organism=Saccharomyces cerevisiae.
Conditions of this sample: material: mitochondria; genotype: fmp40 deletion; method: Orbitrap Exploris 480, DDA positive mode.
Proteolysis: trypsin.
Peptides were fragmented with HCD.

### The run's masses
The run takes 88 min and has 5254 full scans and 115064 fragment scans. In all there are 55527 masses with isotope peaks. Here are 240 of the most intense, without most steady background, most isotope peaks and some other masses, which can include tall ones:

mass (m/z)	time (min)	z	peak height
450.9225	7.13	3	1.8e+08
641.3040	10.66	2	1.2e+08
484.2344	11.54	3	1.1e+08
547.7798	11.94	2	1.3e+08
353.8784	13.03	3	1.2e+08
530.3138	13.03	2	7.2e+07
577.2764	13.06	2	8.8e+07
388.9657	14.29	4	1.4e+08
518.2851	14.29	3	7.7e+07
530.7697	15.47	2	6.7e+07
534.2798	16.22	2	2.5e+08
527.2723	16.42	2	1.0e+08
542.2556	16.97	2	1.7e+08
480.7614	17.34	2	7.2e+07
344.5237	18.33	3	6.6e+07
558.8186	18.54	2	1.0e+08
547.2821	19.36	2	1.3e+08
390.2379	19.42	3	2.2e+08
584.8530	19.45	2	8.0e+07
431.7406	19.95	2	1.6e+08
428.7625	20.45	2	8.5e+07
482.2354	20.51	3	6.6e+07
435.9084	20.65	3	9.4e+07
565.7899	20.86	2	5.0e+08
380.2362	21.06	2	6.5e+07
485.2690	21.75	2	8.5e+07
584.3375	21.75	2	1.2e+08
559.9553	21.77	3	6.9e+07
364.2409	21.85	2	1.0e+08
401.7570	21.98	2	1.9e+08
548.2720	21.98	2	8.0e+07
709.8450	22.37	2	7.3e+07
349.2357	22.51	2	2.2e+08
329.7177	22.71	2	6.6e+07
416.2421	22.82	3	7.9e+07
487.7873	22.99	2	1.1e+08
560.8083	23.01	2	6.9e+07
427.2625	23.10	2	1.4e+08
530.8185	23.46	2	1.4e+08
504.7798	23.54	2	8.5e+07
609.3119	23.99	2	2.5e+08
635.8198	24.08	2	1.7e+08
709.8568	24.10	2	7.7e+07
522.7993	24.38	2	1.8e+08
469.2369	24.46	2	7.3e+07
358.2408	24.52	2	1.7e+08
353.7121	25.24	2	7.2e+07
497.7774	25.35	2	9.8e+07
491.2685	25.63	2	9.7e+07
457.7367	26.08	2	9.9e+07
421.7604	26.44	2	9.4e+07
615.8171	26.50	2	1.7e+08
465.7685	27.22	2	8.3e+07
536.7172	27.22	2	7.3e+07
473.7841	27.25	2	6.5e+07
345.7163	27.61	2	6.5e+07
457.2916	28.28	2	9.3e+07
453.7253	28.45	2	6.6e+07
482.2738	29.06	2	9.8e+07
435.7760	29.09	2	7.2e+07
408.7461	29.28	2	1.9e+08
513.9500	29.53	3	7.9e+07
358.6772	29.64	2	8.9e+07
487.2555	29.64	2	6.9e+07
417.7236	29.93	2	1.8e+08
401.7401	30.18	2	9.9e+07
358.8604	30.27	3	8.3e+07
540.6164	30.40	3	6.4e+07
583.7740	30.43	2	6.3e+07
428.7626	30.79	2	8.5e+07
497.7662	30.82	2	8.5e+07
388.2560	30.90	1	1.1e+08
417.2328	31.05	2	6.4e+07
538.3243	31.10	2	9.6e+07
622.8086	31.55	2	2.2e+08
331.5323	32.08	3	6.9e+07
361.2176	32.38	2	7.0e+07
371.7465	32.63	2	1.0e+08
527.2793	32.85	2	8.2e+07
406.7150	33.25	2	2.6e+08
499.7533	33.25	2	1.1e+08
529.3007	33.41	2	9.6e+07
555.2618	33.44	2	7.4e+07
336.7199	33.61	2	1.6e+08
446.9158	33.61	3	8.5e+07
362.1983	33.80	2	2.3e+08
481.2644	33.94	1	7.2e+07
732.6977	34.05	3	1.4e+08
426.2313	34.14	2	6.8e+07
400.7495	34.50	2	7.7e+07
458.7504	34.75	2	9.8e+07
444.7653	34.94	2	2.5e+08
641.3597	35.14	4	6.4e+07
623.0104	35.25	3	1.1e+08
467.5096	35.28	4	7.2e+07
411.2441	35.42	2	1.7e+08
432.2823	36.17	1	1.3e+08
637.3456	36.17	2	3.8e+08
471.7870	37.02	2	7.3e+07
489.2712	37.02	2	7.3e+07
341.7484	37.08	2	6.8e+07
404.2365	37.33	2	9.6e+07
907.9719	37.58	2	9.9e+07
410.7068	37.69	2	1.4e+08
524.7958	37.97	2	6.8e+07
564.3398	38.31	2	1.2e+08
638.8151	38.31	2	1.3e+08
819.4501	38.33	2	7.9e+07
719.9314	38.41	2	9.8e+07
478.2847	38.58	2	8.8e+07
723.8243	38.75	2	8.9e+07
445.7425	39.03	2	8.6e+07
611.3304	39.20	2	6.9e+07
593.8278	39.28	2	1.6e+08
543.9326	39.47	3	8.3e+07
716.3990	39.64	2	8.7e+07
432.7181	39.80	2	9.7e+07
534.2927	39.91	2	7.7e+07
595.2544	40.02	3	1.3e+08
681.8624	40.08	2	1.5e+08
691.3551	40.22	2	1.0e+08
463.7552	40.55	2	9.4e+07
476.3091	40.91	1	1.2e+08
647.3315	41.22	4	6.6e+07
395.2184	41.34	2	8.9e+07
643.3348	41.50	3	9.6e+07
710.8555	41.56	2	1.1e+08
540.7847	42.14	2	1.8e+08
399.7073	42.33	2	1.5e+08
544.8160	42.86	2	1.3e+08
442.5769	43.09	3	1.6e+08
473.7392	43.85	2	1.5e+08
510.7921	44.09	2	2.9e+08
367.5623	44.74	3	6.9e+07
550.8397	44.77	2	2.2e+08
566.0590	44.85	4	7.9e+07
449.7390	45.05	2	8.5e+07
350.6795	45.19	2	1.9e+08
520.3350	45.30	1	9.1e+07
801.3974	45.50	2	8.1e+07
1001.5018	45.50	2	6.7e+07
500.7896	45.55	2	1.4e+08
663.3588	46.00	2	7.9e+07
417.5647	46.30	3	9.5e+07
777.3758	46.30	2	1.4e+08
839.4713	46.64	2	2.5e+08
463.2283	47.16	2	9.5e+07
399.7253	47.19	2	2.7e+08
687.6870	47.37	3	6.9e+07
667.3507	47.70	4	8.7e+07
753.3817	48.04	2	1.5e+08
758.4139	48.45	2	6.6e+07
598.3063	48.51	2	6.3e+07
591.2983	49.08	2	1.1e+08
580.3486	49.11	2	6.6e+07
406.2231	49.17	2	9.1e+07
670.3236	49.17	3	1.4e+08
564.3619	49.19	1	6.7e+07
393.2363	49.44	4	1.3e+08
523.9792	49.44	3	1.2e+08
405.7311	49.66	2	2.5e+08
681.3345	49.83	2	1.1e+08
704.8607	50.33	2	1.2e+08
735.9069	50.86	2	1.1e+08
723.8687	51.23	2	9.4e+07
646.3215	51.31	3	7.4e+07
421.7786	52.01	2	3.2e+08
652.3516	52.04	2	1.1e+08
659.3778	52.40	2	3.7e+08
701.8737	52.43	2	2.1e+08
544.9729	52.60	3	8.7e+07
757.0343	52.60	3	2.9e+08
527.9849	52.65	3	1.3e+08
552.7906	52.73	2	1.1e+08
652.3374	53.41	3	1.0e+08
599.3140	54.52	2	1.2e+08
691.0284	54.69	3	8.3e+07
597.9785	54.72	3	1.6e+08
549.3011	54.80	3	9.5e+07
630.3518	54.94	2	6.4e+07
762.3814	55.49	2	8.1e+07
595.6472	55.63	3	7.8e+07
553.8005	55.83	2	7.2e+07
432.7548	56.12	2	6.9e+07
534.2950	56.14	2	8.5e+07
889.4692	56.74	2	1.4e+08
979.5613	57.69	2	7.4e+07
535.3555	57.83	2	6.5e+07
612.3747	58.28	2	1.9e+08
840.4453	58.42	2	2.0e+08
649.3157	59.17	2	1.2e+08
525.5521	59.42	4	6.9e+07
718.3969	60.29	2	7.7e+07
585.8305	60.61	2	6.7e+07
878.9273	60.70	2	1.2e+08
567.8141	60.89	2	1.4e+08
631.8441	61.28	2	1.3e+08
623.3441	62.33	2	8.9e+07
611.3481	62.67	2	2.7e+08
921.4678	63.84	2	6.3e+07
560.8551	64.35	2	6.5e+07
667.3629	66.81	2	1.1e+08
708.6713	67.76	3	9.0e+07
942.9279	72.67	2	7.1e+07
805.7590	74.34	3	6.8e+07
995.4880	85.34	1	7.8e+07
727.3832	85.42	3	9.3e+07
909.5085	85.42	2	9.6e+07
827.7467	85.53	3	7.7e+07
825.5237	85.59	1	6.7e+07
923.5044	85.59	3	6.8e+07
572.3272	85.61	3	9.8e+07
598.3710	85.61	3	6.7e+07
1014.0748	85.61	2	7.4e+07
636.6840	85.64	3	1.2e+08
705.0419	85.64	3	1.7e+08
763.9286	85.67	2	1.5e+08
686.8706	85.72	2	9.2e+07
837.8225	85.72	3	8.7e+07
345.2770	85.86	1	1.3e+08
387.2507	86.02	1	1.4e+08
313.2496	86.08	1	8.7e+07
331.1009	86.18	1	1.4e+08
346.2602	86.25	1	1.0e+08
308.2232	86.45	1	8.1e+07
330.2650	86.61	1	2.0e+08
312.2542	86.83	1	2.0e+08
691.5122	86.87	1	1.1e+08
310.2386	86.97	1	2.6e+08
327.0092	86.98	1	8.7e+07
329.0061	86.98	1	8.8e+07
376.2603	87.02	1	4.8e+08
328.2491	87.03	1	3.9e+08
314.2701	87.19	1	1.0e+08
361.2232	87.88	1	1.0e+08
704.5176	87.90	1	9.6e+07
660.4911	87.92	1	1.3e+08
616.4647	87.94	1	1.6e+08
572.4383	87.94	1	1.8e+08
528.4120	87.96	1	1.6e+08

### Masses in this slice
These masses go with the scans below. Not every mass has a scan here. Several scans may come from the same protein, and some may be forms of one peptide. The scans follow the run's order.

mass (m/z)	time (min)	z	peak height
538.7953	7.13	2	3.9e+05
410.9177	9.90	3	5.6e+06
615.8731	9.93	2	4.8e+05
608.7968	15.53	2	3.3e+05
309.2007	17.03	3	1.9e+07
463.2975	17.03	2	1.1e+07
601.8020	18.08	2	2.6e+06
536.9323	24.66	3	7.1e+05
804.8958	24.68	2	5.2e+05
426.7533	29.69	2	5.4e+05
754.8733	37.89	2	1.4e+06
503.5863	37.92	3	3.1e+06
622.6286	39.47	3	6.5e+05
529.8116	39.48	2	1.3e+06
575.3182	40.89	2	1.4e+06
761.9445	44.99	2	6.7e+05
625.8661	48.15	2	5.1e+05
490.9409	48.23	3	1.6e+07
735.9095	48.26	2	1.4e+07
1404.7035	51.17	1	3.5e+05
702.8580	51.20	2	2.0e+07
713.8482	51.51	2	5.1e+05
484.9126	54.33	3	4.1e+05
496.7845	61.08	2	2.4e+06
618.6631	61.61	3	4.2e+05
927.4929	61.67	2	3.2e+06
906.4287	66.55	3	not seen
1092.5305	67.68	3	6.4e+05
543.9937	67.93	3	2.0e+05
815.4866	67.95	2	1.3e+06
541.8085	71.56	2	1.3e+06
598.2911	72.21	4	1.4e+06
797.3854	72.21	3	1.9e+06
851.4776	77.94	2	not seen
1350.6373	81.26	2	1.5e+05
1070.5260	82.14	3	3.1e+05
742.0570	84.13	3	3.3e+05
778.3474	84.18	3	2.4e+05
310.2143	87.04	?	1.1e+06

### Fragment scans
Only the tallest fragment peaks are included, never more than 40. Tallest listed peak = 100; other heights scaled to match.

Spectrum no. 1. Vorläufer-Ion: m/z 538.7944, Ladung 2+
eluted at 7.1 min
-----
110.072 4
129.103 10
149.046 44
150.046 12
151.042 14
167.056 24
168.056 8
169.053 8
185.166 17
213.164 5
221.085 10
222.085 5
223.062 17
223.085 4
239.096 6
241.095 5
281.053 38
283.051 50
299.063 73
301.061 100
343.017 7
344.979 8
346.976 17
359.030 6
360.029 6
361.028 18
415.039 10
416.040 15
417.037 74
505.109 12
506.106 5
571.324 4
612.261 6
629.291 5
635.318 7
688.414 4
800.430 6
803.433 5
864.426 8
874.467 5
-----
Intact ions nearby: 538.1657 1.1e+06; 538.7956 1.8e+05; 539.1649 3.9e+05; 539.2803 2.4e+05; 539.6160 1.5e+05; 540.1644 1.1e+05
What it could be:
* LVTQGM[Oxidation]VQGK	60%
Labelled peaks:
ion	m/z
y1-H2O	129.103
a2	185.166
y6-CH4SO	571.324
b6-NH3	629.291
y6	635.318
y8-CH4SO	800.430
y8	864.426

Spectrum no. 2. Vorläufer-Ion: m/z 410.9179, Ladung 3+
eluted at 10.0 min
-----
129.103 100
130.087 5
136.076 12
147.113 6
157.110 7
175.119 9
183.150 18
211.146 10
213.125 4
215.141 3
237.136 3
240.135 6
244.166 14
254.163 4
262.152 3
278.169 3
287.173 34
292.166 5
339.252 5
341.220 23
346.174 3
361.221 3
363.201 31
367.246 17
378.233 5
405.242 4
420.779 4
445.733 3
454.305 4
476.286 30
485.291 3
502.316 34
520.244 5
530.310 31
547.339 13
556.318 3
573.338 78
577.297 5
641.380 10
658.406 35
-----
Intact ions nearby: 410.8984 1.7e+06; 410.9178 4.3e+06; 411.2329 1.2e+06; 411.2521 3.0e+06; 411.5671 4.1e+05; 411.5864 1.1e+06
What it could be:
* RPIYKPLTSR	99%
Labelled peaks:
ion	m/z
Y immonium	136.076
y1-H2O	157.110
y1	175.119
internal PI-CO	183.150
internal PI	211.146
internal LT	215.141
b2-NH3	237.136
b2	254.163
y2	262.152
y5-H2O²⁺	278.169
y5²⁺	287.173
internal YK	292.166
a3	339.252
y3-NH3	346.174
y3	363.201
b3	367.246
b6²⁺	378.233
precursor-NH3³⁺	405.242
y4	476.286
a4	502.316
b4	530.310
y5	573.338
b5-NH3	641.380
b5	658.406

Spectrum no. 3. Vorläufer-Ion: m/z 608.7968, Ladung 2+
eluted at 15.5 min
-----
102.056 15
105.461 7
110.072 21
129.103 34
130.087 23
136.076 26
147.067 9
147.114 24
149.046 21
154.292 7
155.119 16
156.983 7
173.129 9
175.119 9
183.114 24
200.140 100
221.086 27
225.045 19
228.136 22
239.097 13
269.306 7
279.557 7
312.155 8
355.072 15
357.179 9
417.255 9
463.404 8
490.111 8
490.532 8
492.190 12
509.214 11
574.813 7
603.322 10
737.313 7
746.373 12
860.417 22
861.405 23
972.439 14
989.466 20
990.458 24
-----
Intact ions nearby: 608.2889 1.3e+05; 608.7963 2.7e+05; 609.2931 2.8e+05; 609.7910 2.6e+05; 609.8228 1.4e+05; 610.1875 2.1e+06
What it could be:
* NLENGDENAIK	90%
Labelled peaks:
ion	m/z
E immonium	102.056
y1-H2O	129.103
y1-NH3	130.087
y1	147.114
a2	200.140
b2	228.136
b3	357.179
y7	746.373
y8	860.417
y9-NH3	972.439
y9	989.466

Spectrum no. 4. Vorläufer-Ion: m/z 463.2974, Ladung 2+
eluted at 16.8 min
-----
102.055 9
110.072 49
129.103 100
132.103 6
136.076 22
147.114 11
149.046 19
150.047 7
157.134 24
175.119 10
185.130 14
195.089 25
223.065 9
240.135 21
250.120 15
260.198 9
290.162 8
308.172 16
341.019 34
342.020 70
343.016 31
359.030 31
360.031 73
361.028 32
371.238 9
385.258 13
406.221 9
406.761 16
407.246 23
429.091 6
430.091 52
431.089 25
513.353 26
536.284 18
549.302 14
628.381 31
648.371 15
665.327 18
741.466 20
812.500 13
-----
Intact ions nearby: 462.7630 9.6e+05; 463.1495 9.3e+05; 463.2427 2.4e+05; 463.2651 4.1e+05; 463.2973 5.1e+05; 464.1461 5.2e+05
What it could be:
* IAIDKPIR	99%
Labelled peaks:
ion	m/z
a2	157.134
y1	175.119
b2	185.130
y6²⁺	371.238
y3	385.258
y4	513.353
y5	628.381
y6	741.466
y7	812.500

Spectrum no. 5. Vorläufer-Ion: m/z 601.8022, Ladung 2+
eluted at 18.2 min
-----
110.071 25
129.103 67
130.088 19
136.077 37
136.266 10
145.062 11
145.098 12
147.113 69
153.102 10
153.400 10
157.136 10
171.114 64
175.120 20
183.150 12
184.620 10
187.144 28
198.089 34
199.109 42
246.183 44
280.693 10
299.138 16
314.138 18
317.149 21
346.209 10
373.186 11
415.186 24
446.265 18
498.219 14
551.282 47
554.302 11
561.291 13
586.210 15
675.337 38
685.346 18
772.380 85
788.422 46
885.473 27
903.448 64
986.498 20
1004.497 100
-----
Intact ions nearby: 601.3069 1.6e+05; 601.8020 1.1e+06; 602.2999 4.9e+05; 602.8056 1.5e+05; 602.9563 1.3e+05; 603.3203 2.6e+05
What it could be:
* TPTDLNDAEVK	99%
Labelled peaks:
ion	m/z
y1-H2O	129.103
y1-NH3	130.088
y1	147.113
a2	171.114
b2	199.109
y2	246.183
internal PTD	314.138
b4	415.186
y4	446.265
y10²⁺	551.282
y5	561.291
y6	675.337
y7	788.422
y8	903.448
y9	1004.497

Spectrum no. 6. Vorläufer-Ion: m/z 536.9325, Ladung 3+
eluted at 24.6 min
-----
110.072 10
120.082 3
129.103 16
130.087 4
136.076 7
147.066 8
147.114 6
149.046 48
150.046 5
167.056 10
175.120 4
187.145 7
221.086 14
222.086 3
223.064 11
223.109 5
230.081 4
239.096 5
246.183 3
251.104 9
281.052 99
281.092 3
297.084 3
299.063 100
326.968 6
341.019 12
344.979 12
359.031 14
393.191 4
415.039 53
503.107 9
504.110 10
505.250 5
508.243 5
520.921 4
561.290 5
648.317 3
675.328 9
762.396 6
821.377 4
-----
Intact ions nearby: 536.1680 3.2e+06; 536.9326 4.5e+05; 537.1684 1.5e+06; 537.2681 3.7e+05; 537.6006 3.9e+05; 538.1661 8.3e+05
Relative to scan 5, the neutral mass is about 406.19 Da heavier. Shared peaks include scan 5's y1, y2, y5 and y6. Shifted by that mass: scan 5's b4 to 821.377 (b7 here).
What it could be:
* DYKTPTDLNDAEVK	90%
Labelled peaks:
ion	m/z
y1-H2O	129.103
y1-NH3	130.087
Y immonium	136.076
y1	147.114
y2	246.183
a2	251.104
b4	508.243
y5	561.290
y6	675.328
b7	821.377

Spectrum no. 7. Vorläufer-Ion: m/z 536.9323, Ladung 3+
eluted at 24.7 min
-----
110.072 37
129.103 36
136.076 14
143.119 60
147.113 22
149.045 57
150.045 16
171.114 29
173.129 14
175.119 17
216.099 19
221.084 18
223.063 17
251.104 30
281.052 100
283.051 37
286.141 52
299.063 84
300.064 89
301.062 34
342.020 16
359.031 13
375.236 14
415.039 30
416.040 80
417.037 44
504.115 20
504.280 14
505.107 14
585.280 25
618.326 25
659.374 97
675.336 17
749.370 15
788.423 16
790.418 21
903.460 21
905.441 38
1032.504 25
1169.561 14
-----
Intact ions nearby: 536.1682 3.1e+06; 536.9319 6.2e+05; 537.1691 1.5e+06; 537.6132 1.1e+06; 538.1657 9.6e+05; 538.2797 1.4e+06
Against scan 5, this peptide measures about 406.19 Da heavier. Recurring here: scan 5's y1, y6, y7 and y8.
What it could be:
* DYKTPTDLNDAEVK	90%
Labelled peaks:
ion	m/z
y1-H2O	129.103
Y immonium	136.076
y1	147.113
a2	251.104
y6	675.336
y7	788.423
y8	903.460

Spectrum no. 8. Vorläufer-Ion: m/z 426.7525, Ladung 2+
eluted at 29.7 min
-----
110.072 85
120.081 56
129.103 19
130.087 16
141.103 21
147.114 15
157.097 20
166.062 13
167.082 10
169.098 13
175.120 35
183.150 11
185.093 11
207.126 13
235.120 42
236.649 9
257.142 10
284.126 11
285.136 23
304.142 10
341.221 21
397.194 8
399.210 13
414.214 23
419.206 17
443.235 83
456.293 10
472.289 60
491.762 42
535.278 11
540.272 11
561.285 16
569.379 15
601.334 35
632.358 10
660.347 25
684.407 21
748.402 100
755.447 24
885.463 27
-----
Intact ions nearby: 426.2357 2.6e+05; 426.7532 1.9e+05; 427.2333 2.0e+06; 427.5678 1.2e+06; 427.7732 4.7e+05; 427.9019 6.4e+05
What it could be:
* PADIAIPR	85%
Labelled peaks:
ion	m/z
a2	141.103
b2	169.098
y1	175.120
b3	284.126
y4	456.293
y5	569.379
y6	684.407
y7	755.447

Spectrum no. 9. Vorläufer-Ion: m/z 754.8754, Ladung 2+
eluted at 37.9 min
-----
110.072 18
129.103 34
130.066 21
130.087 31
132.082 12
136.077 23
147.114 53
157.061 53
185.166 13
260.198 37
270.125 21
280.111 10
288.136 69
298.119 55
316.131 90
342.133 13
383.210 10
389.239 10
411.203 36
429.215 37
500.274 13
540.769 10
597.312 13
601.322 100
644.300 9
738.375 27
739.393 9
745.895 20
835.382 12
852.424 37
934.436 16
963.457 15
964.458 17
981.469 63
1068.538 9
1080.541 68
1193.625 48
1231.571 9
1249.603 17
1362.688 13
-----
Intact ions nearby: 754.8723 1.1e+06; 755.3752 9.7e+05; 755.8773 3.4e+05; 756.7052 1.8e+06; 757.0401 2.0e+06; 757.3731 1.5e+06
What it could be:
* EWLVENHPDELK	99%
Labelled peaks:
ion	m/z
H immonium	110.072
y1-H2O	129.103
y1-NH3	130.087
y1	147.114
y2	260.198
a2	288.136
b2-H2O	298.119
b2	316.131
internal PDE	342.133
y3	389.239
b3-H2O	411.203
b3	429.215
y9²⁺	540.769
y10²⁺	597.312
y5	601.322
y6	738.375
y7	852.424
y8-H2O	963.457
y8-H2O iso1	964.458
y8	981.469
y9	1080.541
y10	1193.625
y11-NH3	1362.688

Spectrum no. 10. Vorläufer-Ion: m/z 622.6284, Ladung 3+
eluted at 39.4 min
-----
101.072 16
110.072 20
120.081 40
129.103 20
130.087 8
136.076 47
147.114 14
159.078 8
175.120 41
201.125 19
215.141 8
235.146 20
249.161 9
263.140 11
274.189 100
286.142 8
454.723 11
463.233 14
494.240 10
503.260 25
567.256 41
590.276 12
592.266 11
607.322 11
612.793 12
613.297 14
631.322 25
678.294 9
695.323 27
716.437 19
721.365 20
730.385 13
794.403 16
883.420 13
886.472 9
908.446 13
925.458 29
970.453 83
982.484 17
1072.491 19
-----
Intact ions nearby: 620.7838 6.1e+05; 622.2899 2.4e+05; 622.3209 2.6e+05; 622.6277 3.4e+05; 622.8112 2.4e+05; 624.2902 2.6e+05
What it could be:
* DLQHINFGM[Oxidation]VQGM[Oxidation]STR	99%
Labelled peaks:
ion	m/z
Q immonium	101.072
H immonium	110.072
F immonium	120.081
y1	175.120
a2	201.125
b8-NH3²⁺	454.723
b8²⁺	463.233
b4	494.240
y5-CH4SO	503.260
y5	567.256
b5	607.322
y6-CH4SO	631.322
y6-NH3	678.294
y6	695.323
b6	721.365
y7-CH4SO	730.385
b8-NH3	908.446
b8	925.458
b9	1072.491

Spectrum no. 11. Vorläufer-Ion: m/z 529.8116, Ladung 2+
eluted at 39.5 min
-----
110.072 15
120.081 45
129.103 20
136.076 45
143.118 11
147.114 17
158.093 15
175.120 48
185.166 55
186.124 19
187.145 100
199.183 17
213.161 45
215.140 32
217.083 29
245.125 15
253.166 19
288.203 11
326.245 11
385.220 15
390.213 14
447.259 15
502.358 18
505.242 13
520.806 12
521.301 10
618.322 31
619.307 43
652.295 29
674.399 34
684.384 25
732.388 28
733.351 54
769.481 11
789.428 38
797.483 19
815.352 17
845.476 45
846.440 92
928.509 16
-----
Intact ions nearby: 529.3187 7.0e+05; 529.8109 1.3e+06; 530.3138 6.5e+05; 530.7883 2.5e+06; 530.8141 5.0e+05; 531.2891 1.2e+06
What it could be:
* IRDWLISR	99%
Labelled peaks:
ion	m/z
y1-NH3	158.093
y1	175.120
y2-NH3	245.125
b2-NH3	253.166
b3	385.220
precursor-H2O²⁺	520.806
precursor-NH3²⁺	521.301
y5	674.399
b5	684.384
y6	789.428
y7-NH3	928.509

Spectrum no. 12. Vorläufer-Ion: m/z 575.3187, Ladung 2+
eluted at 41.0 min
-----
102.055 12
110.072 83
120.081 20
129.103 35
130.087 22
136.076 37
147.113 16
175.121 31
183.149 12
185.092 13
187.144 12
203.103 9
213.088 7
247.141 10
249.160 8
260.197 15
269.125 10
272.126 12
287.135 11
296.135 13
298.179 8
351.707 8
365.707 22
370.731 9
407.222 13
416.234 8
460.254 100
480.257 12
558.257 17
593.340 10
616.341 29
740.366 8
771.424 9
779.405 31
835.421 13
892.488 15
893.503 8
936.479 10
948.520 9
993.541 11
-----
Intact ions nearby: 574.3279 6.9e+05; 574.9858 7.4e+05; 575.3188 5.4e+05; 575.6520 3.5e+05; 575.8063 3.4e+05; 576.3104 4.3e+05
What it could be: no peptide assigned

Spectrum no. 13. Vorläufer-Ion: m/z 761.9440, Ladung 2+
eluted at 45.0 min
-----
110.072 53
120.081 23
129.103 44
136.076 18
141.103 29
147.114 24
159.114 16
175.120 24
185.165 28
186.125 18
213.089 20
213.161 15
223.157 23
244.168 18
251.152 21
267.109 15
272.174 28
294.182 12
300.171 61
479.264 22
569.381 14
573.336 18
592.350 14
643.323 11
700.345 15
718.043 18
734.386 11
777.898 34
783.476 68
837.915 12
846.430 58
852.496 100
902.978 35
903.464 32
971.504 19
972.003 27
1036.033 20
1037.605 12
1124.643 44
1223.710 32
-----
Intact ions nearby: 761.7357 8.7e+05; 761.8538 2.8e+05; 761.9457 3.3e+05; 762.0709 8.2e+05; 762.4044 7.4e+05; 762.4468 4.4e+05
What it could be:
* IWVSGKPADIAIPR	99%
Labelled peaks:
ion	m/z
y1	175.120
y2	272.174
b2	300.171
y5	569.381
y8	852.496
y10	1037.605
y11	1124.643
y12	1223.710

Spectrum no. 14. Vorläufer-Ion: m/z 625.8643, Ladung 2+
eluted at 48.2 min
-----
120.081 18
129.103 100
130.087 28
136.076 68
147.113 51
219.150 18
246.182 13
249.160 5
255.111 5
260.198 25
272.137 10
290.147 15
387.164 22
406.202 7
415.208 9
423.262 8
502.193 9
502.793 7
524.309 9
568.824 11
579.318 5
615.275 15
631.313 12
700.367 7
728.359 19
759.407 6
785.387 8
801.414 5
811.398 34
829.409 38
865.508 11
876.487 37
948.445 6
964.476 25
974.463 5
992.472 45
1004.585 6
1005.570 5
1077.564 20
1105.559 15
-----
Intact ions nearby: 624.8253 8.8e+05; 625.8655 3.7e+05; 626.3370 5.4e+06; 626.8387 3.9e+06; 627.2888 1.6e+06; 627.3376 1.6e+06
What it could be:
* FVKPTVFADVK	99%
Labelled peaks:
ion	m/z
F immonium	120.081
y1-H2O	129.103
y1-NH3	130.087
y1	147.113
a2	219.150
y2	246.182
y9²⁺	502.793
y5	579.318
internal PTVFAD	631.313
y8	876.487
y9	1004.585

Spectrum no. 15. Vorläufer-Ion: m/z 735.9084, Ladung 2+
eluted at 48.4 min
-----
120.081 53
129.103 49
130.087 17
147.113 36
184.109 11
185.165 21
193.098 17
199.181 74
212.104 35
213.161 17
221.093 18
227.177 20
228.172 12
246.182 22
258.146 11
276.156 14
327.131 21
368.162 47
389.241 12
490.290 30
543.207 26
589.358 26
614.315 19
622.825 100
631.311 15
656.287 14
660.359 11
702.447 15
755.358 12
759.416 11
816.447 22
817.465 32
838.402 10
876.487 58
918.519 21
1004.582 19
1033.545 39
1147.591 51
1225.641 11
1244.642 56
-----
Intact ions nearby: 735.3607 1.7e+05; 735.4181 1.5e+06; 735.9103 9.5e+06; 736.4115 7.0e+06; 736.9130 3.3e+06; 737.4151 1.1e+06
Compared with scan 14, the neutral mass is about 220.09 Da heavier. Recurring here: that scan's y1, y2, y8 and y9.
What it could be:
* GYFVKPTVFADVK	95%
Labelled peaks:
ion	m/z
F immonium	120.081
y1-H2O	129.103
y1-NH3	130.087
y1	147.113
a2	193.098
b2	221.093
y2-H2O	228.172
y2	246.182
b3	368.162
internal PTVFAD	631.311
y8	876.487
y9	1004.582
b11	1225.641
Probably co-isolated: IIPNDTDIVTLEK (2+, m/z 735.91): b2 227.177, y2 276.156, y3 389.241, y4 490.290, y5 589.358, y6 702.447, y7 817.465, y8 918.519, y9 1033.545, y10 1147.591, y11 1244.642

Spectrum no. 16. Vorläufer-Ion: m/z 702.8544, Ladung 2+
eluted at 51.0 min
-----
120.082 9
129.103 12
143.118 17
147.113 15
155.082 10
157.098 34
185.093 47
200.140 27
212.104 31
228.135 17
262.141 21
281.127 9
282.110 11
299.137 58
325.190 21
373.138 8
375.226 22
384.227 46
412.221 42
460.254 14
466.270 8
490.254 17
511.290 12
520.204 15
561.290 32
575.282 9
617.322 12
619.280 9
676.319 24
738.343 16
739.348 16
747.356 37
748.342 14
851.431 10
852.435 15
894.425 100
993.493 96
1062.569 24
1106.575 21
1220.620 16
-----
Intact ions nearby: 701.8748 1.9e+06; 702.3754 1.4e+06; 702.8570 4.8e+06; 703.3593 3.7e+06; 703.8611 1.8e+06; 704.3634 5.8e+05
What it could be:
* SPNIVFADADLDK	99%
Labelled peaks:
ion	m/z
F immonium	120.082
y1-H2O	129.103
y1	147.113
a2	157.098
b2	185.093
internal PN	212.104
y2	262.141
b3-H2O	281.127
b3-NH3	282.110
b3	299.137
internal PNI	325.190
internal ADAD	373.138
y3	375.226
a4	384.227
b4	412.221
y4	490.254
b5	511.290
y5	561.290
y6	676.319
y7	747.356
y8	894.425
y9	993.493
y10	1106.575
y11	1220.620
Probably co-isolated: GLGNPLLYDGVER (2+, m/z 701.87): b3 228.135, y4 460.254, y5 575.282, y6 738.343, y7 851.431

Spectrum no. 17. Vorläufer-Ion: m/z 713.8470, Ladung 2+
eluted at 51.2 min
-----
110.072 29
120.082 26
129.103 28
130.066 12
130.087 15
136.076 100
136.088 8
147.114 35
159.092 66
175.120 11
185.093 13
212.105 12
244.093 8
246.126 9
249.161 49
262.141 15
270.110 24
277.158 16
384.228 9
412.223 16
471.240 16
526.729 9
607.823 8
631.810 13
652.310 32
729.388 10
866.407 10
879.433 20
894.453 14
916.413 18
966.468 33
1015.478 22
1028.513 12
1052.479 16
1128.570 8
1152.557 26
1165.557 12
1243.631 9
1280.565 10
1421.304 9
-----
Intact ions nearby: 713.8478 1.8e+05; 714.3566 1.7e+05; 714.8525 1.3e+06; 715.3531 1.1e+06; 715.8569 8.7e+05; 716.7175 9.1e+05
Relative to scan 16, this peptide measures about 21.99 Da heavier. The peaks in common include scan 16's b2, b4, y1 and y2. Shifted by that mass: that scan's y8 to 916.413, y9 to 1015.478, y10 to 1128.570.
What it could be:
* SPNIVFADADLDK plus a sodium ion in place of a proton (+21.982 Da), site not determined	90%
Labelled peaks:
ion	m/z
F immonium	120.082
y1-H2O	129.103
y1-NH3	130.087
y1	147.114
b2	185.093
y2	262.141
a4	384.228
b4	412.223
b7	729.388
b8	866.407
y8	916.413
y9	1015.478
b10	1052.479
y10	1128.570
b11	1165.557
b12	1280.565

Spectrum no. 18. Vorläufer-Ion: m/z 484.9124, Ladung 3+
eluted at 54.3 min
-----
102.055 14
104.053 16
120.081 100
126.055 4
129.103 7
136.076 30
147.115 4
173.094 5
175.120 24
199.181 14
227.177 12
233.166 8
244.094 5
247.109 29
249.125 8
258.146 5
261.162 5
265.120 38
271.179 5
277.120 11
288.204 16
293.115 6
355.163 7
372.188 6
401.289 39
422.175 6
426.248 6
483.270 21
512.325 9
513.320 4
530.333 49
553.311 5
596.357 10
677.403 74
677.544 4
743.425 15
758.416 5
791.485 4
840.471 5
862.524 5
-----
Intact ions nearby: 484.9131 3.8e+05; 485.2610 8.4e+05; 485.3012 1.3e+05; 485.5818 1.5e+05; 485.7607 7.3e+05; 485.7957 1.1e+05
What it could be:
* ESMNEALDIFRK	90%
Labelled peaks:
ion	m/z
a1	102.055
M immonium	104.053
F immonium	120.081
y1-H2O	129.103
y1	147.115
y9²⁺	553.311
y6	791.485
y7	862.524

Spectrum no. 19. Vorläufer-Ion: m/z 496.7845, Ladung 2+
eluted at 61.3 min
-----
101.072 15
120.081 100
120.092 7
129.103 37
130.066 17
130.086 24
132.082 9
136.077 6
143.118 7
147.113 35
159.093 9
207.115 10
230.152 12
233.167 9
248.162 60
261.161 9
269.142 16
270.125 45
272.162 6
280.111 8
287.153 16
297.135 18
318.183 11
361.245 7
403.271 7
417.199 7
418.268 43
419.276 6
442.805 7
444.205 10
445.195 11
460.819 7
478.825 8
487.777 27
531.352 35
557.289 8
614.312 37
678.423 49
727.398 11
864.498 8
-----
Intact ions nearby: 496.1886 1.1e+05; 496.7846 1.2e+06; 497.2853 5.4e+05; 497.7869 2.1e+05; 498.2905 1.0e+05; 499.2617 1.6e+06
What it could be:
* QWFLGITK	99%
Labelled peaks:
ion	m/z
a1	101.072
F immonium	120.081
y1-H2O	129.103
y1-NH3	130.086
y1	147.113
W immonium	159.093
y2-H2O	230.152
internal FL-CO	233.167
y2	248.162
internal FL	261.161
internal GIT	272.162
a2	287.153
b2-H2O	297.135
internal FLG	318.183
y3	361.245
y4	418.268
b3-H2O	444.205
precursor-H2O²⁺	487.777
y5	531.352
b4-H2O	557.289
b5-H2O	614.312
y6	678.423
b6-H2O	727.398
y7	864.498

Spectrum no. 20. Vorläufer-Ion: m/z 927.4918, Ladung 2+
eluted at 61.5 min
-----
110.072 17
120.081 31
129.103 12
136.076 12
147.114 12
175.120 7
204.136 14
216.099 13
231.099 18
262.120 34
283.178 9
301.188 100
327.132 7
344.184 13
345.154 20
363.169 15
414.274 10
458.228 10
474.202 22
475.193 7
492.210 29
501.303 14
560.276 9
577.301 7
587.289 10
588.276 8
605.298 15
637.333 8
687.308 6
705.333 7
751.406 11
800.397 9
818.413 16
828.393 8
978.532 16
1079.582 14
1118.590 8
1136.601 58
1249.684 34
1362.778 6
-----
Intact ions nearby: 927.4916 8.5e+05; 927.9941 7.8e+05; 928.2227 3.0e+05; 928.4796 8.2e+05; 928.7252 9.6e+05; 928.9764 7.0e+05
What it could be:
* FNTEIIGTGGLSYSLPGK	99%
Labelled peaks:
ion	m/z
F immonium	120.081
y1-H2O	129.103
Y immonium	136.076
y1	147.114
y2	204.136
internal NT	216.099
internal TE	231.099
b2	262.120
y3-H2O	283.178
y3	301.188
internal TEI	344.184
b3-H2O	345.154
b3	363.169
y4	414.274
internal NTEI	458.228
b4-H2O	474.202
b4	492.210
y5	501.303
a5	577.301
b5-H2O	587.289
b5-NH3	588.276
b5	605.298
y7	751.406
y10	978.532
y11	1079.582
y12-H2O	1118.590
y12	1136.601
y13	1249.684
y14	1362.778

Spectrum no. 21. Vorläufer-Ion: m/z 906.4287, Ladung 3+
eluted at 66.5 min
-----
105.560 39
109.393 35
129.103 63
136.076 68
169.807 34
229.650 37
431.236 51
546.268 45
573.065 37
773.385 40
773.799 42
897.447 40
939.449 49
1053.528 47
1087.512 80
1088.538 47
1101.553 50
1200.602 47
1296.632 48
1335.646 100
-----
What it could be:
* EAEINWDPVDM[Oxidation]TVLANEQVDAQGR with an M+1 precursor	60%
Labelled peaks:
ion	m/z
y4	431.236
y5	546.268
y7	773.385
y10	1087.512
y11	1200.602

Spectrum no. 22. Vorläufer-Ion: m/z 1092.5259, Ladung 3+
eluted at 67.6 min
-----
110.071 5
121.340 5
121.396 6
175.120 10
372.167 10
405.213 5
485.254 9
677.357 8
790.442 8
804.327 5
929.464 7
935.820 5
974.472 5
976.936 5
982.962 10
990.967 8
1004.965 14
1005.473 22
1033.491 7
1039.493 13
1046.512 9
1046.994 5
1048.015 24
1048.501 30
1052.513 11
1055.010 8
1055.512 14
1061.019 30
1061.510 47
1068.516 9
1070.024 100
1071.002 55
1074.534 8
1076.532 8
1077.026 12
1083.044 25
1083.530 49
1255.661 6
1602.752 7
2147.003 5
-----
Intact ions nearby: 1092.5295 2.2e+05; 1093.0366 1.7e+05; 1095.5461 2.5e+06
What it could be: no confident match

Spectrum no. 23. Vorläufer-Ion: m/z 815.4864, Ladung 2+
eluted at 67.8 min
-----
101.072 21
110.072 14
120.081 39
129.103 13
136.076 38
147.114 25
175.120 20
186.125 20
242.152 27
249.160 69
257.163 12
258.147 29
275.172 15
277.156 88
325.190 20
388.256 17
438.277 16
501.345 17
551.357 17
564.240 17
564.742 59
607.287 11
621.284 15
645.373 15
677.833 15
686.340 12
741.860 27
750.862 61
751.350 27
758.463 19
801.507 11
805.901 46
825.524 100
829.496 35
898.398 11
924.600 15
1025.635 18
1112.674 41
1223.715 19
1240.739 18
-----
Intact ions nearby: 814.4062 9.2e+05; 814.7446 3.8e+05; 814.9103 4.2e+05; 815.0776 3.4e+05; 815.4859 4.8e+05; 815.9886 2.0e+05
What it could be:
* YLIQSTVPNILLQK	99%
Labelled peaks:
ion	m/z
Q immonium	101.072
y1-H2O	129.103
Y immonium	136.076
y1	147.114
internal IQ	242.152
a2	249.160
y2-H2O	257.163
y2-NH3	258.147
y2	275.172
b2	277.156
internal PNI	325.190
y3	388.256
internal PNIL	438.277
y4	501.345
internal PNILL	551.357
y7	825.524
y8	924.600
y9	1025.635
y10	1112.674
y11-NH3	1223.715
y11	1240.739

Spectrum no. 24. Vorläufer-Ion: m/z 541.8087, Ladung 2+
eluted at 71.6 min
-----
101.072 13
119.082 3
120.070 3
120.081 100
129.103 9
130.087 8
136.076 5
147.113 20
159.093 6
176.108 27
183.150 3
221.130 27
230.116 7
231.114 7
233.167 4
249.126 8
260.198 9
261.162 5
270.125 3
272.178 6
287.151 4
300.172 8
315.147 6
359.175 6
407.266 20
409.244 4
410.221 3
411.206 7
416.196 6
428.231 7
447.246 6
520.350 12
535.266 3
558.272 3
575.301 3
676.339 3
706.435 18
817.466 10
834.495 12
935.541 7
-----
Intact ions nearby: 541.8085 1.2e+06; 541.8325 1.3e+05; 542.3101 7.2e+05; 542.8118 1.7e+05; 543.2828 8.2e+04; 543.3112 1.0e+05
What it could be:
* FTQWIFLK	99%
Labelled peaks:
ion	m/z
Q immonium	101.072
F immonium	120.081
y1-H2O	129.103
y1-NH3	130.087
y1	147.113
W immonium	159.093
a2	221.130
internal TQ	230.116
b2-H2O	231.114
internal IF-CO	233.167
b2	249.126
y2	260.198
internal IF	261.162
internal WI-CO	272.178
internal QW-CO	287.151
internal WI	300.172
internal QW	315.147
b3-H2O	359.175
y3	407.266
internal TQW	416.196
internal QWI	428.231
y4	520.350
internal QWIF	575.301
b5	676.339
y5	706.435
y6-NH3	817.466
y6	834.495
y7	935.541

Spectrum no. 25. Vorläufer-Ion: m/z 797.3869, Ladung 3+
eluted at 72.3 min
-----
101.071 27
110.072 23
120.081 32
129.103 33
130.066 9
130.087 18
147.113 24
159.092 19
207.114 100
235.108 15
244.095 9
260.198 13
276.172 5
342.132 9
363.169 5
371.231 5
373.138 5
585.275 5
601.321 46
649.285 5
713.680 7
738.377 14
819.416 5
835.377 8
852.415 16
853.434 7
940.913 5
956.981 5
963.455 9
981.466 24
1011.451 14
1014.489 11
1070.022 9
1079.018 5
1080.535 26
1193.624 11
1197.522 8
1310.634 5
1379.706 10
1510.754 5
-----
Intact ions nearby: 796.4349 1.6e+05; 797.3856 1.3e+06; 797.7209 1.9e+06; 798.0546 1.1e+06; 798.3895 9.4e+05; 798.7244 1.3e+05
Compared with scan 9, the neutral mass is about 881.40 Da heavier. Recurring here: scan 9's y1, y2, y5, y6, y7, y8, y9 and y10. Shifted by that mass: that scan's b2 to 1197.522 (b9 here).
What it could be:
* SFQDEFKEWLVENHPDELK	99%
Labelled peaks:
ion	m/z
Q immonium	101.071
H immonium	110.072
F immonium	120.081
y1-H2O	129.103
y1-NH3	130.087
y1	147.113
W immonium	159.092
a2	207.114
b2	235.108
internal QD	244.095
y2	260.198
internal FK	276.172
internal PDE	342.132
b3	363.169
y3-H2O	371.231
internal QDE	373.138
y5	601.321
y6	738.377
y7	852.415
y15²⁺	956.981
y8-H2O	963.455
y8	981.466
b8	1011.451
y16²⁺	1014.489
y17-NH3²⁺	1070.022
y9	1080.535
y10	1193.624
b9	1197.522
y11	1379.706

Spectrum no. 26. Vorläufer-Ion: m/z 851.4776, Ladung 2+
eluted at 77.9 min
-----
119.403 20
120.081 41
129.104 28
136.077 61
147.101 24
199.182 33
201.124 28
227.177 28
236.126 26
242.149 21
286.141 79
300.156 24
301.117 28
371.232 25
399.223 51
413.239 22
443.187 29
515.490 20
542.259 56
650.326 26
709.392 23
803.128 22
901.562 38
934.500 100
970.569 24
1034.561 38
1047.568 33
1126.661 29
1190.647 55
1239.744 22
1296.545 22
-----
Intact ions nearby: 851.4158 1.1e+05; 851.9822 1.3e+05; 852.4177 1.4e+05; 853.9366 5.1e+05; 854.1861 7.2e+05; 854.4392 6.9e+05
What it could be:
* VADLIGVSAIIIQDM[Oxidation]K	90%
Labelled peaks:
ion	m/z
y1-H2O	129.104
b3	286.141
internal ADL	300.156
a4	371.232
b4	399.223
internal ADLI	413.239
y5	650.326
y9	1034.561
y11	1190.647
y12-CH4SO	1239.744

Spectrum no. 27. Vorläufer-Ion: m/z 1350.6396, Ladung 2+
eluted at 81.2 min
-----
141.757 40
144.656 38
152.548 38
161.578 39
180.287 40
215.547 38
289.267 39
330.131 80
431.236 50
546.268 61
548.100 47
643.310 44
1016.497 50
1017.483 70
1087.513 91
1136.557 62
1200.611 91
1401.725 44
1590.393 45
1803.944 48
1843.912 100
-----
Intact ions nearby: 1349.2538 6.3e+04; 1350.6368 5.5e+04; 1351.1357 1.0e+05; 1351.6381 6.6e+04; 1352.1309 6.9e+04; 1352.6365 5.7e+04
What it could be:
* EAEINWDPVDMTVLANEQVDAQGR	60%
Labelled peaks:
ion	m/z
b3	330.131
y4	431.236
y5	546.268
internal PVDMTV	643.310
y10	1087.513
y11	1200.611

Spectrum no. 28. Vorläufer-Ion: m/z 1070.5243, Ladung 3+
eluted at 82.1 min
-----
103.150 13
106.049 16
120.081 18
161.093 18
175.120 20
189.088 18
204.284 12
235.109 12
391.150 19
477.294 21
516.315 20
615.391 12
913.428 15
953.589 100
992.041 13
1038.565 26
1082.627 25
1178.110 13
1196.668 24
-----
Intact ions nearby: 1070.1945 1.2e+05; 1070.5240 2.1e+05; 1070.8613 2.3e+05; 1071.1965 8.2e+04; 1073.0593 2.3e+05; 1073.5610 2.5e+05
What it could be:
* TSSDFTTDM[Oxidation]LIHADFSNLNEPQLVELVR with an M+1 precursor	45%
* TSSDFTTDM[Oxidation]LIHADFSN[Deamidated]LNEPQLVELVR	40%
Labelled peaks for the leading candidate:
ion	m/z
F immonium	120.081
a2	161.093
y1	175.120
b2	189.088
internal FS	235.109
b4	391.150
y8²⁺	477.294
y4	516.315
y5	615.391
y8	953.589
y18-H2O²⁺	1038.565
y9	1082.627
y10	1196.668

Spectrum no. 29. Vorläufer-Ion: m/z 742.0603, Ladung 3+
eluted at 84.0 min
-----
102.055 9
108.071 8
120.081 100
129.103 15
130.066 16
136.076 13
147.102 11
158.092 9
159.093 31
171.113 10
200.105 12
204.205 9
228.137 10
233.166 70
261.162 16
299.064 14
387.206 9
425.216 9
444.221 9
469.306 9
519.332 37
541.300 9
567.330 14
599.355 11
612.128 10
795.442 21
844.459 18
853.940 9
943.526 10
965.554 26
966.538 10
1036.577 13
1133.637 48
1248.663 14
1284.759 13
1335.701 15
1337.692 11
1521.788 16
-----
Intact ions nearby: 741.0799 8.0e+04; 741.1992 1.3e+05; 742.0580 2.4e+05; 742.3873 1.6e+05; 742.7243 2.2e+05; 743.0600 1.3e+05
What it could be:
* FLGSINAWSDPAGIFEPFKK	99%
Labelled peaks:
ion	m/z
E immonium	102.055
F immonium	120.081
y1-H2O	129.103
W immonium	159.093
internal LG	171.113
internal IN	228.137
a2	233.166
b2	261.162
b4-H2O	387.206
y4	519.332
y10²⁺	567.330
y6	795.442
y15²⁺	853.940
y8	965.554
y9	1036.577
y10	1133.637
y11	1248.663
y12	1335.701
y13	1521.788

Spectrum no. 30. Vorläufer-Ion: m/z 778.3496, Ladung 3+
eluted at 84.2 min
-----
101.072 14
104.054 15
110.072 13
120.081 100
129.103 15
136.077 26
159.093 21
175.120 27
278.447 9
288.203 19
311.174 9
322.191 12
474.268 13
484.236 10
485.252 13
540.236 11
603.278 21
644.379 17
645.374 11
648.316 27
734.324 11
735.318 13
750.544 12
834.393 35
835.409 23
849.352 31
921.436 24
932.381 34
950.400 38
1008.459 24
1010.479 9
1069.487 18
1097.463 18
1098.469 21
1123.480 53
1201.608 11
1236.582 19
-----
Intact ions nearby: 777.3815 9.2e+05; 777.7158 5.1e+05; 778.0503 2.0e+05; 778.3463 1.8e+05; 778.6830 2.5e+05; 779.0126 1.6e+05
What it could be:
* RETDTMDTFIDSSWYYFR	99%
Labelled peaks:
ion	m/z
M immonium	104.054
F immonium	120.081
Y immonium	136.077
W immonium	159.093
y1	175.120
y2	322.191
y3	485.252
b9-H2O²⁺	540.236
b5	603.278
y4	648.316
b6	734.324
y5	834.393
b7	849.352
y6	921.436
b8-H2O	932.381
b8	950.400
y7	1008.459
b9	1097.463
b9 iso1	1098.469
y8	1123.480
y9	1236.582

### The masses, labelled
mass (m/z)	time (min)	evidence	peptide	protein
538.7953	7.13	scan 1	LVTQGM[Oxidation]VQGK (uncertain)	NAM2, if the peptide is right
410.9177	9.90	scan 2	RPIYKPLTSR	MRP51
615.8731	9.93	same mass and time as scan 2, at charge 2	RPIYKPLTSR	MRP51
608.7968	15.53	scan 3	NLENGDENAIK	MSR1
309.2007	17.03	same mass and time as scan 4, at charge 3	IAIDKPIR	ALD5
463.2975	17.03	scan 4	IAIDKPIR	ALD5
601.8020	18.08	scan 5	TPTDLNDAEVK	NAM2
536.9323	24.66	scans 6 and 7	DYKTPTDLNDAEVK	NAM2
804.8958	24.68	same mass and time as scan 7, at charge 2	DYKTPTDLNDAEVK	NAM2
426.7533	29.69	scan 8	PADIAIPR	MSR1
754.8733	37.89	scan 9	EWLVENHPDELK	MRP51
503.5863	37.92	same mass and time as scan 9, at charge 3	EWLVENHPDELK	MRP51
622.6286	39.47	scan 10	DLQHINFGM[Oxidation]VQGM[Oxidation]STR	MSR1
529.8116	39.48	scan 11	IRDWLISR	NAM2
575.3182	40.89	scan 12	unlabelled	-
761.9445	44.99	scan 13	IWVSGKPADIAIPR	MSR1
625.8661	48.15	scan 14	FVKPTVFADVK	ALD5
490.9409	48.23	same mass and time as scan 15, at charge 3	GYFVKPTVFADVK	ALD5
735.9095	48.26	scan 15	GYFVKPTVFADVK	ALD5
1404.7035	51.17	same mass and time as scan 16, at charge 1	SPNIVFADADLDK	ALD5
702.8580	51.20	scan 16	SPNIVFADADLDK	ALD5
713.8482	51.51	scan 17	SPNIVFADADLDK + a sodium ion in place of a proton (+21.982 Da) (site open)	ALD5
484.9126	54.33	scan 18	ESMNEALDIFRK	MSR1
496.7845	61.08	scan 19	QWFLGITK	NAM2
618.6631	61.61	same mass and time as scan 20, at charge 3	FNTEIIGTGGLSYSLPGK	MRP51
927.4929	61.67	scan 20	FNTEIIGTGGLSYSLPGK	MRP51
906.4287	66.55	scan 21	EAEINWDPVDM[Oxidation]TVLANEQVDAQGR with an M+1 precursor (uncertain)	NAM2, if the peptide is right
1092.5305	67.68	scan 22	unlabelled	-
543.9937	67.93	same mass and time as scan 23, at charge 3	YLIQSTVPNILLQK	MSR1
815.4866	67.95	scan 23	YLIQSTVPNILLQK	MSR1
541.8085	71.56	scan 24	FTQWIFLK	NAM2
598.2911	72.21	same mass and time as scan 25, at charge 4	SFQDEFKEWLVENHPDELK	MRP51
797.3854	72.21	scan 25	SFQDEFKEWLVENHPDELK	MRP51
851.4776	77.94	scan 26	VADLIGVSAIIIQDM[Oxidation]K	MSR1
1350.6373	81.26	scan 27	EAEINWDPVDMTVLANEQVDAQGR (uncertain)	NAM2, if the peptide is right
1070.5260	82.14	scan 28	TSSDFTTDM[Oxidation]LIHADFSNLNEPQLVELVR with an M+1 precursor (uncertain)	MSR1
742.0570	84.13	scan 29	FLGSINAWSDPAGIFEPFKK	NAM2
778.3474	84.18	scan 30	RETDTMDTFIDSSWYYFR	NAM2
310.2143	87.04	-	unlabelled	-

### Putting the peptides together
- Scans 2, 9, 20 and 25: 4 peptides of Small ribosomal subunit protein bS1m (MRP51, Q02950). These scans cover residues 152-170, 196-213 and 312-321 of its 344 residues.
- Scans 3, 8, 10, 13, 18, 23, 26 and 28: 8 peptides of Arginine--tRNA ligase, mitochondrial (MSR1, P38714). These scans cover residues 154-167, 290-300, 336-347, 432-447, 485-500, 538-565 and 604-617 of its 643 residues.
- Scans 4, 14, 15, 16 and 17: 4 peptides of Aldehyde dehydrogenase 5, mitochondrial (ALD5, P40047). These scans cover residues 293-305, 398-410 and 513-520 of its 520 residues.
- Scans 5, 6, 7, 11, 19, 24, 29 and 30: 7 peptides of Leucine--tRNA ligase, mitochondrial (NAM2, P11325). These scans cover residues 149-156, 205-212, 442-449, 512-529, 574-593 and 719-732 of its 894 residues. Scans 1, 21 and 27 may belong here too.